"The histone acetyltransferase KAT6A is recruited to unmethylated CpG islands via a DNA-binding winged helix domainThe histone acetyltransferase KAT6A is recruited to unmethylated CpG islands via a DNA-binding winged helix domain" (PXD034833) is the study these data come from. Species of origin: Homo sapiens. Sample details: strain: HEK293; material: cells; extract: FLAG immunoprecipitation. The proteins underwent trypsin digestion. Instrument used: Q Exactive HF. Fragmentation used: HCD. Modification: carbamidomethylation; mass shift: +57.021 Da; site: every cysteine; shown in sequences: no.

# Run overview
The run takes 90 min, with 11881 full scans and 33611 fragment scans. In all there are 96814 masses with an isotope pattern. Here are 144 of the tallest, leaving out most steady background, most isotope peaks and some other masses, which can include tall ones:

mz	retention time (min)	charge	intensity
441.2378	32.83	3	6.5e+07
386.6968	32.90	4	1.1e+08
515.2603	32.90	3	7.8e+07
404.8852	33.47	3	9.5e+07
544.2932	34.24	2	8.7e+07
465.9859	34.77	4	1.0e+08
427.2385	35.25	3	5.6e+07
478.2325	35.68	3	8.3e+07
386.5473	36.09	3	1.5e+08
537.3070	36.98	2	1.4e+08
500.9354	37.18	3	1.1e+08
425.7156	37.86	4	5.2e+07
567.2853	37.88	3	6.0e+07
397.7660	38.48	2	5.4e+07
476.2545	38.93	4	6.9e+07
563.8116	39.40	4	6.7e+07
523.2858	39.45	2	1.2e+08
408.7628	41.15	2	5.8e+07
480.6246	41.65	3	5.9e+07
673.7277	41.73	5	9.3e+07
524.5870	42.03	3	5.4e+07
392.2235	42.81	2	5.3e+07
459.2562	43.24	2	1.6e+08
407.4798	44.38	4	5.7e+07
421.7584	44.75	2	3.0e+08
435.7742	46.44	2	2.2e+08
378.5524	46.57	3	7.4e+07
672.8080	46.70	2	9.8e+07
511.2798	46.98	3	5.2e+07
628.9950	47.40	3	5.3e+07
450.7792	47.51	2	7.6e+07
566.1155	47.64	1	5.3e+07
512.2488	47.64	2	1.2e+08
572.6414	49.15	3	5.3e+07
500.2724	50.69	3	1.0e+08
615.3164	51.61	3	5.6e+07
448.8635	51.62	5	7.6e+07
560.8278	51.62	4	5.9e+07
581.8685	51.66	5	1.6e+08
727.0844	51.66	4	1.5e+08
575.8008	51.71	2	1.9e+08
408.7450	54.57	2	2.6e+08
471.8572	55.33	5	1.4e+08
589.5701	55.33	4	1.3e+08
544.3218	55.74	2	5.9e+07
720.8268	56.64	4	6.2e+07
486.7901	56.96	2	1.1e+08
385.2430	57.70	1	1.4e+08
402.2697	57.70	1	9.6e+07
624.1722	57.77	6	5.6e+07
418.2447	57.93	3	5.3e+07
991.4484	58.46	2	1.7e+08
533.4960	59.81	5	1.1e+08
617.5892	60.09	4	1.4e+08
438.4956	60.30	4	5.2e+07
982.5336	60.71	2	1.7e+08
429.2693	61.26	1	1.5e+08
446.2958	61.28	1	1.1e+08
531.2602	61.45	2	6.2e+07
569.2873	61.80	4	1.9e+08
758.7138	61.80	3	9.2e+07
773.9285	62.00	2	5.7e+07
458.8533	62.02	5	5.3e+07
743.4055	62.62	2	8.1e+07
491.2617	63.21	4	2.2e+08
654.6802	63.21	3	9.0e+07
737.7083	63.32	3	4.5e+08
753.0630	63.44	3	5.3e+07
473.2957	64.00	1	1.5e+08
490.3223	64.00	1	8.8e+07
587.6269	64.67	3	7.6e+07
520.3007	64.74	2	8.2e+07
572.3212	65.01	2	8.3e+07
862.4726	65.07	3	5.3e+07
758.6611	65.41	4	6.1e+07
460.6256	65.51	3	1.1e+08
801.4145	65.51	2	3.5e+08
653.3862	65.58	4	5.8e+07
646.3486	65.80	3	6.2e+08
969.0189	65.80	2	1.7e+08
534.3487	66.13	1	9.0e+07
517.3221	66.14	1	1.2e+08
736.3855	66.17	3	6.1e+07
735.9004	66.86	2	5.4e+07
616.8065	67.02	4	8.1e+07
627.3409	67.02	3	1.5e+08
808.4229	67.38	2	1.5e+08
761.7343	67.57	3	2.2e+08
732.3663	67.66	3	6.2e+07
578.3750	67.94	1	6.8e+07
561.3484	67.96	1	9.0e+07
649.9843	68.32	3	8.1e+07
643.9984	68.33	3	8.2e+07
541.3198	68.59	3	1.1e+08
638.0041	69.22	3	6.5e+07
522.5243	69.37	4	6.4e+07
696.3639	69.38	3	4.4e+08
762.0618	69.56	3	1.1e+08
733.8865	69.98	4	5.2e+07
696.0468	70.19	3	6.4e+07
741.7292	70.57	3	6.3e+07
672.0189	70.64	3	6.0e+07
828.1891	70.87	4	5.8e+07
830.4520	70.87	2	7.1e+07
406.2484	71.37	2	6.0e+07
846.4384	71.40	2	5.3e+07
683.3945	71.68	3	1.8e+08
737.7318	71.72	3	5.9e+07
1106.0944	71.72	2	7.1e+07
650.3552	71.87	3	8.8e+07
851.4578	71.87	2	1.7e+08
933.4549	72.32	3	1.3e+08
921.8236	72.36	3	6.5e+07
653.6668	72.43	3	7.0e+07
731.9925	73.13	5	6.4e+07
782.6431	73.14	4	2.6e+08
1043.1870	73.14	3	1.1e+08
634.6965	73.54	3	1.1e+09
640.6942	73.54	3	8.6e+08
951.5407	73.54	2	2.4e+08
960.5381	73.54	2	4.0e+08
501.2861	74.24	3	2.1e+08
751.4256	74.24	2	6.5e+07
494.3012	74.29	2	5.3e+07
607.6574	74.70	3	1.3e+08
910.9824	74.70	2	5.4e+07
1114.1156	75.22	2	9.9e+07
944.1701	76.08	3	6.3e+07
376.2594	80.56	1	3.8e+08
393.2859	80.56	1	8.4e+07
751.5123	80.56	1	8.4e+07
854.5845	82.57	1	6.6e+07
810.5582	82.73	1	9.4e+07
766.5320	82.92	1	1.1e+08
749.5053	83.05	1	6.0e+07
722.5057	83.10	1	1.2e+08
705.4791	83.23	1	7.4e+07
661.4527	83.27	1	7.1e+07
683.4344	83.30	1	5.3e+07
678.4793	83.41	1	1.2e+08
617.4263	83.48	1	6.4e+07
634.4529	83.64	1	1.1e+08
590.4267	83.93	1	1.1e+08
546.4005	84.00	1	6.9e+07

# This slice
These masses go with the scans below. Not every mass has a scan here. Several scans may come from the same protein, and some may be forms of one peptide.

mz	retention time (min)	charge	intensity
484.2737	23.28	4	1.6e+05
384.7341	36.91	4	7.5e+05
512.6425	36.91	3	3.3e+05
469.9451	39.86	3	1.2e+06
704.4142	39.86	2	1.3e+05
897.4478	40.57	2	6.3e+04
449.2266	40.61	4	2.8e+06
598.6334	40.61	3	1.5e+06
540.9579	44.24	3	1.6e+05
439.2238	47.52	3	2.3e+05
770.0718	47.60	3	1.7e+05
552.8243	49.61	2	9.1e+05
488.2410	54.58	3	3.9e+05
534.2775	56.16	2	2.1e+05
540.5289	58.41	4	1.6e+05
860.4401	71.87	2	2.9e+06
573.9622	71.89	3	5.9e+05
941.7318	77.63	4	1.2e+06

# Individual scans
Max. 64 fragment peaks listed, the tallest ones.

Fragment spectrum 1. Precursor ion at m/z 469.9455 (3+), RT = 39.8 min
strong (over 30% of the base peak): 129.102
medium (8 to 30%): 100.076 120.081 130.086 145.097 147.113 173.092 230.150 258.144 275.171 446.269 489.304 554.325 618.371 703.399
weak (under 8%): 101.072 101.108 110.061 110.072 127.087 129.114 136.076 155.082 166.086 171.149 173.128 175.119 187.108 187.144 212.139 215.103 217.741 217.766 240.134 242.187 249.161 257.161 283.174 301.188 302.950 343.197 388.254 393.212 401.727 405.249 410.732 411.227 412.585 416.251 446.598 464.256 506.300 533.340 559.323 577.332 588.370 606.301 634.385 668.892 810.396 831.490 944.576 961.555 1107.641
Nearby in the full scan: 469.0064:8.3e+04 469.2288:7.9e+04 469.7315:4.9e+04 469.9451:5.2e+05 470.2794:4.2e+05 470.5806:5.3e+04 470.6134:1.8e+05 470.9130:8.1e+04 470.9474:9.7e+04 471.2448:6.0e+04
Peak annotations: 147.113 (y(1)) | 275.171 (y(2)) | 388.254 (y(3)) | 489.304 (y(4)) | 588.370 (y(5)) | 703.399 (y(6)) | 831.490 (y(7)) | 416.251 (y(7)++) | 944.576 (y(8)) | 1107.641 (y(9)) | 554.325 (y(9)++) | 618.371 (y(10)++) | 412.585 (y(10)+++) | 668.892 (y(11)++) | 446.269 (y(11)+++) | 173.092 (b(2)) | 301.188 (b(3)) | 464.256 (b(4)) | 577.332 (b(5)) | 410.732 (b(7)++) | 129.102 (y(1)-H2O) | 130.086 (y(1)-NH3) | 257.161 (y(2)-H2O) | 258.144 (y(2)-NH3) | 343.197 (y(6)-H2O++) | 155.082 (b(2)-H2O) | 283.174 (b(3)-H2O) | 559.323 (b(5)-H2O) | 401.727 (b(7)-H2O++) | 145.097 (a(2)) | 187.108 (DV-CO internal) | 212.139 (TK-H2O internal) | 215.103 (DV internal) | 230.150 (TK internal) | 242.187 (LK internal) | 393.212 (TKY internal) | 405.249 (KYL internal) | 506.300 (TKYL internal) | 101.072 (Imm-Q) | 101.108 (Imm-K) | 136.076 (Imm-Y)
Sequences that fit:
* ATKYLKDVTLQK - very high, 99%

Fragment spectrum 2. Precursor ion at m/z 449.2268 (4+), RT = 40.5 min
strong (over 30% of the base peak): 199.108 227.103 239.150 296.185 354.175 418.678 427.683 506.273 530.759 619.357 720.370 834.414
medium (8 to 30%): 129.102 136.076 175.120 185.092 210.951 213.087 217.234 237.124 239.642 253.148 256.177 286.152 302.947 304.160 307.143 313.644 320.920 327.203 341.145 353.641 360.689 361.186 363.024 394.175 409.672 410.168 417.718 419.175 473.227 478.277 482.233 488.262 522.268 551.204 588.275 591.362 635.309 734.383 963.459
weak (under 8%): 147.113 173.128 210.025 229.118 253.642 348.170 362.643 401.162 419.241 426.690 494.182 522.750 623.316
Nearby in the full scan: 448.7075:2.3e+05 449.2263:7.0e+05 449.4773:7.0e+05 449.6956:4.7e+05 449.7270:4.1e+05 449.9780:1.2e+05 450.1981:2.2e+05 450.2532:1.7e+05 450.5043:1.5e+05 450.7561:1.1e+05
Peak annotations: 147.113 (y(1)) | 307.143 (y(2)) | 394.175 (y(3)) | 522.268 (y(4)) | 623.316 (y(5)) | 720.370 (y(6)) | 360.689 (y(6)++) | 834.414 (y(7)) | 963.459 (y(8)) | 482.233 (y(8)++) | 530.759 (y(9)++) | 354.175 (y(9)+++) | 588.275 (y(10)++) | 256.177 (b(2)) | 419.241 (b(3)) | 506.273 (b(4)) | 253.642 (b(4)++) | 619.357 (b(5)) | 734.383 (b(6)) | 129.102 (y(1)-H2O) | 473.227 (y(8)-H2O++) | 239.150 (b(2)-NH3) | 488.262 (b(4)-H2O) | 478.277 (a(4)) | 591.362 (a(5)) | 185.092 (DP-CO internal) | 199.108 (PT internal) | 213.087 (DP internal) | 227.103 (PE internal) | 229.118 (LD internal) | 327.203 (PTK internal) | 341.145 (PEN internal) | 136.076 (Imm-Y)
Sequences that fit:
* VRYSLDPENPTKSCK - very high, 99%

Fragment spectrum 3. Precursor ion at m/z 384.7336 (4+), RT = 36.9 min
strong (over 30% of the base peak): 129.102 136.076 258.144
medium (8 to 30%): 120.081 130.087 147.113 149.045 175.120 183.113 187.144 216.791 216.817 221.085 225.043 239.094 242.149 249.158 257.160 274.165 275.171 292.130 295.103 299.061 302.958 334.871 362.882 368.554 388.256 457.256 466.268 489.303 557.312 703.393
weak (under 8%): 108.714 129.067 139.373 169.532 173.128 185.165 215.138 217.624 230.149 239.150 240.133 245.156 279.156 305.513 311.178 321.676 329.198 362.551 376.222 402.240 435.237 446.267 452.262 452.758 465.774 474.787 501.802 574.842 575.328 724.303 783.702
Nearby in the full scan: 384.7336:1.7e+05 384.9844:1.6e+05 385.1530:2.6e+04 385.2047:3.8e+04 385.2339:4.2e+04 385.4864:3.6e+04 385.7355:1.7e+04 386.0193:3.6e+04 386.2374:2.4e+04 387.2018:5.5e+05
Compared with scan 1, this peptide measures about 128.09 Da heavier. Recurring here: scan 1's y(1), y(2), y(3), y(4), y(6) and y(11)+++.
Peak annotations: 147.113 (y(1)) | 275.171 (y(2)) | 388.256 (y(3)) | 489.303 (y(4)) | 245.156 (y(4)++) | 703.393 (y(6)) | 446.267 (y(11)+++) | 574.842 (b(10)++) | 129.102 (y(1)-H2O) | 130.087 (y(1)-NH3) | 257.160 (y(2)-H2O) | 258.144 (y(2)-NH3) | 183.113 (b(2)-NH3) | 465.774 (b(8)-H2O++) | 466.268 (b(8)-NH3++) | 136.076 (Imm-Y)
Sequences that fit:
* KATKYLKDVTLQK - very high, 99%

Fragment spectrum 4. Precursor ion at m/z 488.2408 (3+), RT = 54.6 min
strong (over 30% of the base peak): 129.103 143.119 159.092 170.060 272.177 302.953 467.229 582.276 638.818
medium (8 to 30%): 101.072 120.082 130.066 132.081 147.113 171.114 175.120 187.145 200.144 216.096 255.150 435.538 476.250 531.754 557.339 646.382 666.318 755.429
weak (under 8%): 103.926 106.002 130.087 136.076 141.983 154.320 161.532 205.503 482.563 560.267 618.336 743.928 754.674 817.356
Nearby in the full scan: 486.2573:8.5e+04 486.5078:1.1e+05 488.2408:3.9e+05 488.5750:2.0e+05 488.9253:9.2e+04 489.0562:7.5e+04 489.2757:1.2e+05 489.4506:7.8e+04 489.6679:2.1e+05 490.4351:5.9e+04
Peak annotations: 175.120 (y(1)) | 476.250 (y(4)) | 467.229 (y(7)++) | 531.754 (y(8)++) | 582.276 (y(9)++) | 638.818 (y(10)++) | 272.177 (a(2)) | 482.563 (precursor-NH3+++) | 159.092 (Imm-W)
Sequences that fit:
* WLTEWRDEATR - very high, 99%

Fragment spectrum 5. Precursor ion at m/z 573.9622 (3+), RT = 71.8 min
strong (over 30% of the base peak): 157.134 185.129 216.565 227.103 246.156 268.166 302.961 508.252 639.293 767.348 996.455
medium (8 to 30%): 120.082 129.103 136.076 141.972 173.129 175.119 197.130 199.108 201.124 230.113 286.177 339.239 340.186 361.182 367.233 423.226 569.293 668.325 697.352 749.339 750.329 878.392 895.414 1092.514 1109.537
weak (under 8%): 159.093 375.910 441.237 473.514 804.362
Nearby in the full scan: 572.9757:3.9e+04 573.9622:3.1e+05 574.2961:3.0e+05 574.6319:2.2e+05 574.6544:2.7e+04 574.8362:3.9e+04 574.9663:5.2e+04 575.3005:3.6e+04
Peak annotations: 175.119 (y(1)) | 246.156 (y(2)) | 361.182 (y(3)) | 508.252 (y(4)) | 639.293 (y(5)) | 767.348 (y(6)) | 895.414 (y(7)) | 996.455 (y(8)) | 1109.537 (y(9)) | 668.325 (y(11)++) | 185.129 (b(2)) | 286.177 (b(3)) | 749.339 (y(6)-H2O) | 750.329 (y(6)-NH3) | 878.392 (y(7)-NH3) | 1092.514 (y(9)-NH3) | 268.166 (b(3)-H2O) | 367.233 (b(4)-H2O) | 157.134 (a(2)) | 173.129 (TV-CO internal) | 197.130 (VP internal) | 199.108 (PE-CO internal) | 201.124 (TV internal) | 227.103 (PE internal) | 230.113 (TQ internal) | 340.186 (PEL internal) | 441.237 (PELT internal) | 569.293 (PELTQ internal) | 697.352 (PELTQQ internal) | 120.082 (Imm-F)
Sequences that fit:
* ALTVPELTQQMFDAR - very high, 99%

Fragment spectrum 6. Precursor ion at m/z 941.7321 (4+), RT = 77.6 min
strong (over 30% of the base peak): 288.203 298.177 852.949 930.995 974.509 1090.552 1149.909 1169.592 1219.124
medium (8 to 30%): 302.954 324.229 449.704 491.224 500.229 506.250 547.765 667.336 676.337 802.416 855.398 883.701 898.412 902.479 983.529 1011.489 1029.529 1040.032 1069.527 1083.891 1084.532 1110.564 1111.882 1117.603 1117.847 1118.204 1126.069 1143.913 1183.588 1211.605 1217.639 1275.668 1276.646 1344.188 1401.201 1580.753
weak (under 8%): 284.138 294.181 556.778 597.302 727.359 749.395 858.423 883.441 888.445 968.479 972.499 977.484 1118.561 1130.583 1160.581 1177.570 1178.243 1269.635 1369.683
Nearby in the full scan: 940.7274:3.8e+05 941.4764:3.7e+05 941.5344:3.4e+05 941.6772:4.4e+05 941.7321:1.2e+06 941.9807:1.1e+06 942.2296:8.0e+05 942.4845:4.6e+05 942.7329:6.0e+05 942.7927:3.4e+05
Peak annotations: 288.203 (y(2)) | 802.416 (y(14)++) | 852.949 (y(15)++) | 902.479 (y(16)++) | 930.995 (y(17)++) | 974.509 (y(18)++) | 1040.032 (y(19)++) | 1090.552 (y(20)++) | 727.359 (y(20)+++) | 1126.069 (y(21)++) | 1169.592 (y(22)++) | 1219.124 (y(23)++) | 1275.668 (y(24)++) | 1344.188 (y(25)++) | 1401.201 (y(26)++) | 1029.529 (y(29)+++) | 1083.891 (y(30)+++) | 1149.909 (y(32)+++) | 1183.588 (y(33)+++) | 1160.581 (y(22)-H2O++) | 298.177 (b(3)-H2O)
Sequences that fit:
* LTTPTYGDLNHLVSATMSGVTTSLRFP(ox)GQLNADLR via the M+1 peak - very high, 99%

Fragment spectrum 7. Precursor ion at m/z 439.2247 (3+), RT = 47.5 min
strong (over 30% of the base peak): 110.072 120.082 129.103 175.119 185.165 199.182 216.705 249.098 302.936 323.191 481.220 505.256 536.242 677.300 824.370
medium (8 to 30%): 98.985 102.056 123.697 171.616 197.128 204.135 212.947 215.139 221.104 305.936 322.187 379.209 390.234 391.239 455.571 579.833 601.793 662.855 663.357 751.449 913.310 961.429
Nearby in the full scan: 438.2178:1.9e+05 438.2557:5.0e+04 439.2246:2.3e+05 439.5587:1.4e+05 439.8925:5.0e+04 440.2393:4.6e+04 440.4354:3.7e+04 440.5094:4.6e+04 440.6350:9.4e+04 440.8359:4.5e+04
Peak annotations: 175.119 (y(1)) | 505.256 (y(4)) | 677.300 (y(6)) | 824.370 (y(7)) | 961.429 (y(8)) | 481.220 (y(8)++) | 601.793 (y(10)++) | 536.242 (y(9)-H2O++) | 199.182 (a(2)) | 379.209 (LQH internal) | 110.072 (Imm-H) | 120.082 (Imm-F)
Sequences that fit:
* ILQHFGDGLCR - very high, 99%

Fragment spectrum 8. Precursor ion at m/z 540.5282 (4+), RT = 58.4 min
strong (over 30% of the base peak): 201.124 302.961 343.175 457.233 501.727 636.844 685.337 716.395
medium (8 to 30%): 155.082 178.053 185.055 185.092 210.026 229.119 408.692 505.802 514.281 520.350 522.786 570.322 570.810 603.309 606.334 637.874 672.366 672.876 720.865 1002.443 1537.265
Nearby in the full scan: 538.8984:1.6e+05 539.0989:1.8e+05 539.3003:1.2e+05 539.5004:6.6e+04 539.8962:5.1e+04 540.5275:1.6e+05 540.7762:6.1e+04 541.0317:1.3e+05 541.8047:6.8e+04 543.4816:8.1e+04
Peak annotations: 603.309 (y(5)) | 716.395 (y(6)) | 522.786 (y(9)++) | 636.844 (y(11)++) | 672.366 (y(12)++) | 457.233 (b(3)) | 229.119 (b(3)++) | 570.322 (b(4)) | 685.337 (b(5)) | 343.175 (b(5)++) | 408.692 (b(6)++) | 1002.443 (b(8)) | 501.727 (b(8)++) | 514.281 (y(9)-NH3++) | 570.810 (y(10)-NH3++)
Sequences that fit:
* YRHLDMADLEAKLQEAQK - very high, 99%

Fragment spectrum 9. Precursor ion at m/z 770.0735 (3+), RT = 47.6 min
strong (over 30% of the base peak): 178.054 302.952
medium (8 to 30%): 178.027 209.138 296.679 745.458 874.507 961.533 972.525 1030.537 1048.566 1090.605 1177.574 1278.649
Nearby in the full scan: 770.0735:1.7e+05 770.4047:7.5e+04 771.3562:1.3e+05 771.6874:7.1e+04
Peak annotations: 745.458 (y(7)) | 874.507 (y(8)) | 961.533 (y(9)) | 1048.566 (y(10)) | 1278.649 (y(12)) | 1030.537 (b(10))
Sequences that fit:
* KSVSDKQSAVTESSEGTVSLLR - low, 60%

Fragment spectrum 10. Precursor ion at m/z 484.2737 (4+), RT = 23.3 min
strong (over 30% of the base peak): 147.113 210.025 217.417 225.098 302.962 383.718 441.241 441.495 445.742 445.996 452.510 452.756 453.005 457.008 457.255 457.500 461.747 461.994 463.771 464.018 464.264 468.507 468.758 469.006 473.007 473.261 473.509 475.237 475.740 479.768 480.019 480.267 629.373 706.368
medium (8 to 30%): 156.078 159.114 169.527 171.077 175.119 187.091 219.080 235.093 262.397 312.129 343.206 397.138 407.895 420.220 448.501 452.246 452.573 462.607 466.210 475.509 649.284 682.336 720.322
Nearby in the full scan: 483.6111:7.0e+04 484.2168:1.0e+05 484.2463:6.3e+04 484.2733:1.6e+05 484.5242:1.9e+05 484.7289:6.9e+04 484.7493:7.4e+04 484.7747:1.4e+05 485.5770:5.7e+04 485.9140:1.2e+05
Peak annotations: none
Sequences that fit: no reliable match

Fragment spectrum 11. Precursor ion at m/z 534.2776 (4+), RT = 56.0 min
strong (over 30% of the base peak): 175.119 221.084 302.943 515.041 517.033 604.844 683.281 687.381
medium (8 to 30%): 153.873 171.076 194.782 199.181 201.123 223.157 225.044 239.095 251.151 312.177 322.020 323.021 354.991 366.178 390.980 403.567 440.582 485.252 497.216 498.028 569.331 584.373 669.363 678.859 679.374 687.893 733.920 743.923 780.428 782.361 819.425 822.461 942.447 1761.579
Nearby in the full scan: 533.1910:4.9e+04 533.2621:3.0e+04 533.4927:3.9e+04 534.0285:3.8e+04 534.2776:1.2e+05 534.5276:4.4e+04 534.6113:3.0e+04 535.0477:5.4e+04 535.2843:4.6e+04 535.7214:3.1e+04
Peak annotations: 175.119 (y(1)) | 312.177 (y(2)) | 569.331 (y(9)++) | 604.844 (y(10)++) | 403.567 (y(10)+++) | 669.363 (y(11)++) | 251.151 (b(2)) | 366.178 (b(3)) | 497.216 (b(4)) | 683.281 (b(6)) | 223.157 (a(2))
Sequences that fit:
* HLDMADLEAKLQEAQKHR via the M+1 peak - very high, 99%

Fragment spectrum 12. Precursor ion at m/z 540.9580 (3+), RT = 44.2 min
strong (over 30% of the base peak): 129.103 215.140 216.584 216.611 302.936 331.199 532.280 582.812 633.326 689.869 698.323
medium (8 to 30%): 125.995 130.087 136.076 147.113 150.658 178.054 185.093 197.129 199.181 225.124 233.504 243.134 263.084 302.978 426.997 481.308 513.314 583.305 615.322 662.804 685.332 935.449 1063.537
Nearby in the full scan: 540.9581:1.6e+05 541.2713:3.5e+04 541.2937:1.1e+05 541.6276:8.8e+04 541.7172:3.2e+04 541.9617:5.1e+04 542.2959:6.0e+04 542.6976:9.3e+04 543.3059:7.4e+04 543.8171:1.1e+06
Peak annotations: 147.113 (y(1)) | 331.199 (y(3)) | 1063.537 (y(9)) | 532.280 (y(9)++) | 582.812 (y(10)++) | 633.326 (y(11)++) | 689.869 (y(12)++) | 243.134 (b(2)) | 129.103 (y(1)-H2O) | 130.087 (y(1)-NH3) | 225.124 (b(2)-H2O) | 215.140 (a(2)) | 136.076 (Imm-Y)
Sequences that fit:
* EILTTPNRYTTPSK - high, 90%

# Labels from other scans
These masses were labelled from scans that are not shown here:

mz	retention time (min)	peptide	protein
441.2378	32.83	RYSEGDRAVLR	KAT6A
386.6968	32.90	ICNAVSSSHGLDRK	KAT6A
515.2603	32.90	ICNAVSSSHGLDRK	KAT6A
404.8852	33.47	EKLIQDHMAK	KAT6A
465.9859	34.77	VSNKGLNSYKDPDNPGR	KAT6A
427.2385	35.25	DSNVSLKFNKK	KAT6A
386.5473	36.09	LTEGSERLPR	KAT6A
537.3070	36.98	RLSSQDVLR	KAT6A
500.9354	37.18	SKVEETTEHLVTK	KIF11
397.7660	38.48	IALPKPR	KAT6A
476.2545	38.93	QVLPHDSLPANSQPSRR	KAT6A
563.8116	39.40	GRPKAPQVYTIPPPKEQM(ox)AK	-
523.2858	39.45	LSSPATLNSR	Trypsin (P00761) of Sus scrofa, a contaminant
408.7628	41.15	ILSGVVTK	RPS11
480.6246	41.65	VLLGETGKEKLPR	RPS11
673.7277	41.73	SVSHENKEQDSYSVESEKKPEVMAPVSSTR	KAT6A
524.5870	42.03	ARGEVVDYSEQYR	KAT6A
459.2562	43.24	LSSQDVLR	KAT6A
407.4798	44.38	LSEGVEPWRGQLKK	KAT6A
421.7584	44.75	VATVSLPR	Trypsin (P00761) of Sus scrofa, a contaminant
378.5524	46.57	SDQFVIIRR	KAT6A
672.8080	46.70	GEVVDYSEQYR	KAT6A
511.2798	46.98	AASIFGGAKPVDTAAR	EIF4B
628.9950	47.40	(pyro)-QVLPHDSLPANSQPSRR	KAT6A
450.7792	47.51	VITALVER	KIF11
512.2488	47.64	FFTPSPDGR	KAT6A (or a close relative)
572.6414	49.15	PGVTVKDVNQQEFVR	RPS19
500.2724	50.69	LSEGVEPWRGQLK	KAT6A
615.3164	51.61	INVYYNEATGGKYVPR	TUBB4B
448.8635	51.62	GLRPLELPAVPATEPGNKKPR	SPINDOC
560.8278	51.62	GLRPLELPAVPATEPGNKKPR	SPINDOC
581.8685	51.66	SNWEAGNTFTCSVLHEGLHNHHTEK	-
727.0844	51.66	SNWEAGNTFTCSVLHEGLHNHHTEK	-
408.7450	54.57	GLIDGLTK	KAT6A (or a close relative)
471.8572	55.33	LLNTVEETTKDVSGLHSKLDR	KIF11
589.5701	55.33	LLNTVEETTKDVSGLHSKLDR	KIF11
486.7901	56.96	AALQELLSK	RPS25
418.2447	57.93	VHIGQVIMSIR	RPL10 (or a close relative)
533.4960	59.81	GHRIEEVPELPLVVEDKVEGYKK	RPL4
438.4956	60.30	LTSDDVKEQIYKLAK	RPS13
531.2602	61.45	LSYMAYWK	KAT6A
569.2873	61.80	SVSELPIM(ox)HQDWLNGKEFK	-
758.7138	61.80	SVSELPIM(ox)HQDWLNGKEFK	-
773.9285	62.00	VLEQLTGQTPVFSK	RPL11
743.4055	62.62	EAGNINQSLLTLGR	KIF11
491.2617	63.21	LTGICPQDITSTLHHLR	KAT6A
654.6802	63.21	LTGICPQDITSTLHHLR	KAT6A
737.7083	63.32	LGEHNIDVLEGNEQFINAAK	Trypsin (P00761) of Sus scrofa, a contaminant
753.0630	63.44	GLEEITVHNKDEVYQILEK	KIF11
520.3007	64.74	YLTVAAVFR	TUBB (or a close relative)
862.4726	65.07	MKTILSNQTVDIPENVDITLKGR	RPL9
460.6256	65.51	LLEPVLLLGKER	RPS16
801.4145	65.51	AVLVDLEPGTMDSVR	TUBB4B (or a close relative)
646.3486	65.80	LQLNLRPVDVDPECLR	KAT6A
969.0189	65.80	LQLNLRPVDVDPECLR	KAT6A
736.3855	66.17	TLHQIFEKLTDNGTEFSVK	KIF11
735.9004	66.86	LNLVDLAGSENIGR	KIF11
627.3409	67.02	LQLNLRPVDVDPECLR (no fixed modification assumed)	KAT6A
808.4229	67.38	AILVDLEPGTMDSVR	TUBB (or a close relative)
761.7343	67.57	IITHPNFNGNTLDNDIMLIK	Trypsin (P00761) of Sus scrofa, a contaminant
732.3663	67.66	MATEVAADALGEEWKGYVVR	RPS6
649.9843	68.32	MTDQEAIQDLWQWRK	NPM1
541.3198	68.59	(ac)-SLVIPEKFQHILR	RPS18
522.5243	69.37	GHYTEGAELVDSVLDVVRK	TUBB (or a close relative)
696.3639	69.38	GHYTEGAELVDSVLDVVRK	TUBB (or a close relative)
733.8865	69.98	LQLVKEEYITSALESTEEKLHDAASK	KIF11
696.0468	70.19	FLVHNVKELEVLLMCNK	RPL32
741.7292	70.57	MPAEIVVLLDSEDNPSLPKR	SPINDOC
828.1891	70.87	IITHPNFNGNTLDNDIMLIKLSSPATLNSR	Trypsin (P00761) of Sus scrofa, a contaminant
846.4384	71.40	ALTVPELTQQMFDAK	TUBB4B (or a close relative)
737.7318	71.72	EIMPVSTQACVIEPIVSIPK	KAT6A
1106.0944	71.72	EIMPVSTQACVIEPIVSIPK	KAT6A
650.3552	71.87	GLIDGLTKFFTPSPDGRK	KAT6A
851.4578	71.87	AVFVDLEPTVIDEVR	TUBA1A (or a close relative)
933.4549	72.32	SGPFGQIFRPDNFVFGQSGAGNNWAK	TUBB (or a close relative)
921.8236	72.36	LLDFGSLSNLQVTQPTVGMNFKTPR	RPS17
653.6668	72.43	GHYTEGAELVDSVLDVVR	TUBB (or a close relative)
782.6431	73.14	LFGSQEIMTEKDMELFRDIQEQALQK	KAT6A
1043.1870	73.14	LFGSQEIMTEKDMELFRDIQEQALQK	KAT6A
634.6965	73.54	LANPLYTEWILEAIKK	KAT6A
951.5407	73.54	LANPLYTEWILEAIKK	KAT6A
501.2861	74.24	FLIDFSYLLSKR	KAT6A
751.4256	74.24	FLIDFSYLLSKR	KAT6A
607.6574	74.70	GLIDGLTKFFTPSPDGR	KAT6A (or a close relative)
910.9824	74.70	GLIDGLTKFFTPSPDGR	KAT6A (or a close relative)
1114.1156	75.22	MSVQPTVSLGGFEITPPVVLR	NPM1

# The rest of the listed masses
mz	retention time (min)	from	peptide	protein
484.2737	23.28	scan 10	unknown	-
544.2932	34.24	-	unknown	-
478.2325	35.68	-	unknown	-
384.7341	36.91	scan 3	KATKYLKDVTLQK	RPL17
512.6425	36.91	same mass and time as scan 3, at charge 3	KATKYLKDVTLQK	RPL17
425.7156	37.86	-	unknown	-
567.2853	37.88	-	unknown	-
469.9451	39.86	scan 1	ATKYLKDVTLQK	RPL17
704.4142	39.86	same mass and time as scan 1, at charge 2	ATKYLKDVTLQK	RPL17
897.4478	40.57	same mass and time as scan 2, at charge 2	VRYSLDPENPTKSCK	RPL17
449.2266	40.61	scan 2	VRYSLDPENPTKSCK	RPL17
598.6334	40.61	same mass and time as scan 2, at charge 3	VRYSLDPENPTKSCK	RPL17
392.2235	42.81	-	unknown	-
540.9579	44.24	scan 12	EILTTPNRYTTPSK	MELK
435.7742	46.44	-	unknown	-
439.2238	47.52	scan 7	ILQHFGDGLCR	MUS81
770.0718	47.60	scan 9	KSVSDKQSAVTESSEGTVSLLR (uncertain)	TERF1, if the peptide is right
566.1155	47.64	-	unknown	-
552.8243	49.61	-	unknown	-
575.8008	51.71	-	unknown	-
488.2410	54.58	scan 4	WLTEWRDEATR	MUS81
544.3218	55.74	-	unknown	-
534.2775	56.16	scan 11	HLDMADLEAKLQEAQKHR via the M+1 peak	GCAT
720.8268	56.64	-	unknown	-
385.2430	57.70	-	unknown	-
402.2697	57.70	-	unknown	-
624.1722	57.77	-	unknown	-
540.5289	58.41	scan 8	YRHLDMADLEAKLQEAQK	GCAT
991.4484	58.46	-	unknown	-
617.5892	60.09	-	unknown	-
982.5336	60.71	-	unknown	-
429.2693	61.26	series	probably an ethoxylated polymer, in a series with steps of C2H4O	-
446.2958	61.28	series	probably an ethoxylated polymer, in a series with steps of C2H4O	-
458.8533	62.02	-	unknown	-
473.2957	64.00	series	probably an ethoxylated polymer, in a series with steps of C2H4O	-
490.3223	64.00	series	probably an ethoxylated polymer, in a series with steps of C2H4O	-
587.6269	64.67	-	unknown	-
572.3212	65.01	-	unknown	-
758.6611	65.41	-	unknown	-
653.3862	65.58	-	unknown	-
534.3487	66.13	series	probably an ethoxylated polymer, in a series with steps of C2H4O	-
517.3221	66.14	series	probably an ethoxylated polymer, in a series with steps of C2H4O	-
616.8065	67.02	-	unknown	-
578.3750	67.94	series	probably an ethoxylated polymer, in a series with steps of C2H4O	-
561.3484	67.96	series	probably an ethoxylated polymer, in a series with steps of C2H4O	-
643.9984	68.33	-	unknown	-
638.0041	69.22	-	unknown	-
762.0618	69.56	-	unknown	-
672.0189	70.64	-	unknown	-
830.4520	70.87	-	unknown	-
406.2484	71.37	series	probably an ethoxylated polymer, in a series with steps of C2H4O	-
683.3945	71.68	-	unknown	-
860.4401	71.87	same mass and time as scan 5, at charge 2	ALTVPELTQQMFDAR	TUBB6
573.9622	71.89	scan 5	ALTVPELTQQMFDAR	TUBB6
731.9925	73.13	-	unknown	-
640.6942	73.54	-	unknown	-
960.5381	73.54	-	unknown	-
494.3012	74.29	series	probably an ethoxylated polymer, in a series with steps of C2H4O	-
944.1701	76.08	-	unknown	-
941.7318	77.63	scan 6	LTTPTYGDLNHLVSATMSGVTTSLRFP(ox)GQLNADLR via the M+1 peak	TUBB6
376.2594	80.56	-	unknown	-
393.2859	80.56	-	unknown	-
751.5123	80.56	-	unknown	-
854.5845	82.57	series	probably an ethoxylated polymer, in a series with steps of C2H4O	-
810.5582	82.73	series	probably an ethoxylated polymer, in a series with steps of C2H4O	-
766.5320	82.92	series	probably an ethoxylated polymer, in a series with steps of C2H4O	-
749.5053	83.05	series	probably an ethoxylated polymer, in a series with steps of C2H4O	-
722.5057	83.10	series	probably an ethoxylated polymer, in a series with steps of C2H4O	-
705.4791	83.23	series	probably an ethoxylated polymer, in a series with steps of C2H4O	-
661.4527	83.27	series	probably an ethoxylated polymer, in a series with steps of C2H4O	-
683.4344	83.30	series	probably an ethoxylated polymer, in a series with steps of C2H4O	-
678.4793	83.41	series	probably an ethoxylated polymer, in a series with steps of C2H4O	-
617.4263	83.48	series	probably an ethoxylated polymer, in a series with steps of C2H4O	-
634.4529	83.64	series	probably an ethoxylated polymer, in a series with steps of C2H4O	-
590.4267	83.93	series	probably an ethoxylated polymer, in a series with steps of C2H4O	-
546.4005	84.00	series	probably an ethoxylated polymer, in a series with steps of C2H4O	-

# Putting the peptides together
- Scans 1, 2 and 3: 3 peptides of Large ribosomal subunit protein uL22 (RPL17, P18621). These scans cover residues 2-16 and 43-55 of its 184 residues.
- Scans 4 and 7: 2 peptides of Structure-specific endonuclease subunit MUS81 (MUS81, Q96NY9). These scans cover residues 24-34 and 65-75 of its 551 residues.
- Scans 5 and 6: 2 peptides of Tubulin beta-6 chain (TUBB6, Q9BUF5). These scans cover residues 217-251 and 283-297 of its 446 residues.
- Scans 8 and 11: 2 peptides of 2-amino-3-ketobutyrate coenzyme A ligase, mitochondrial (GCAT, O75600). These scans cover residues 176-195 of its 419 residues.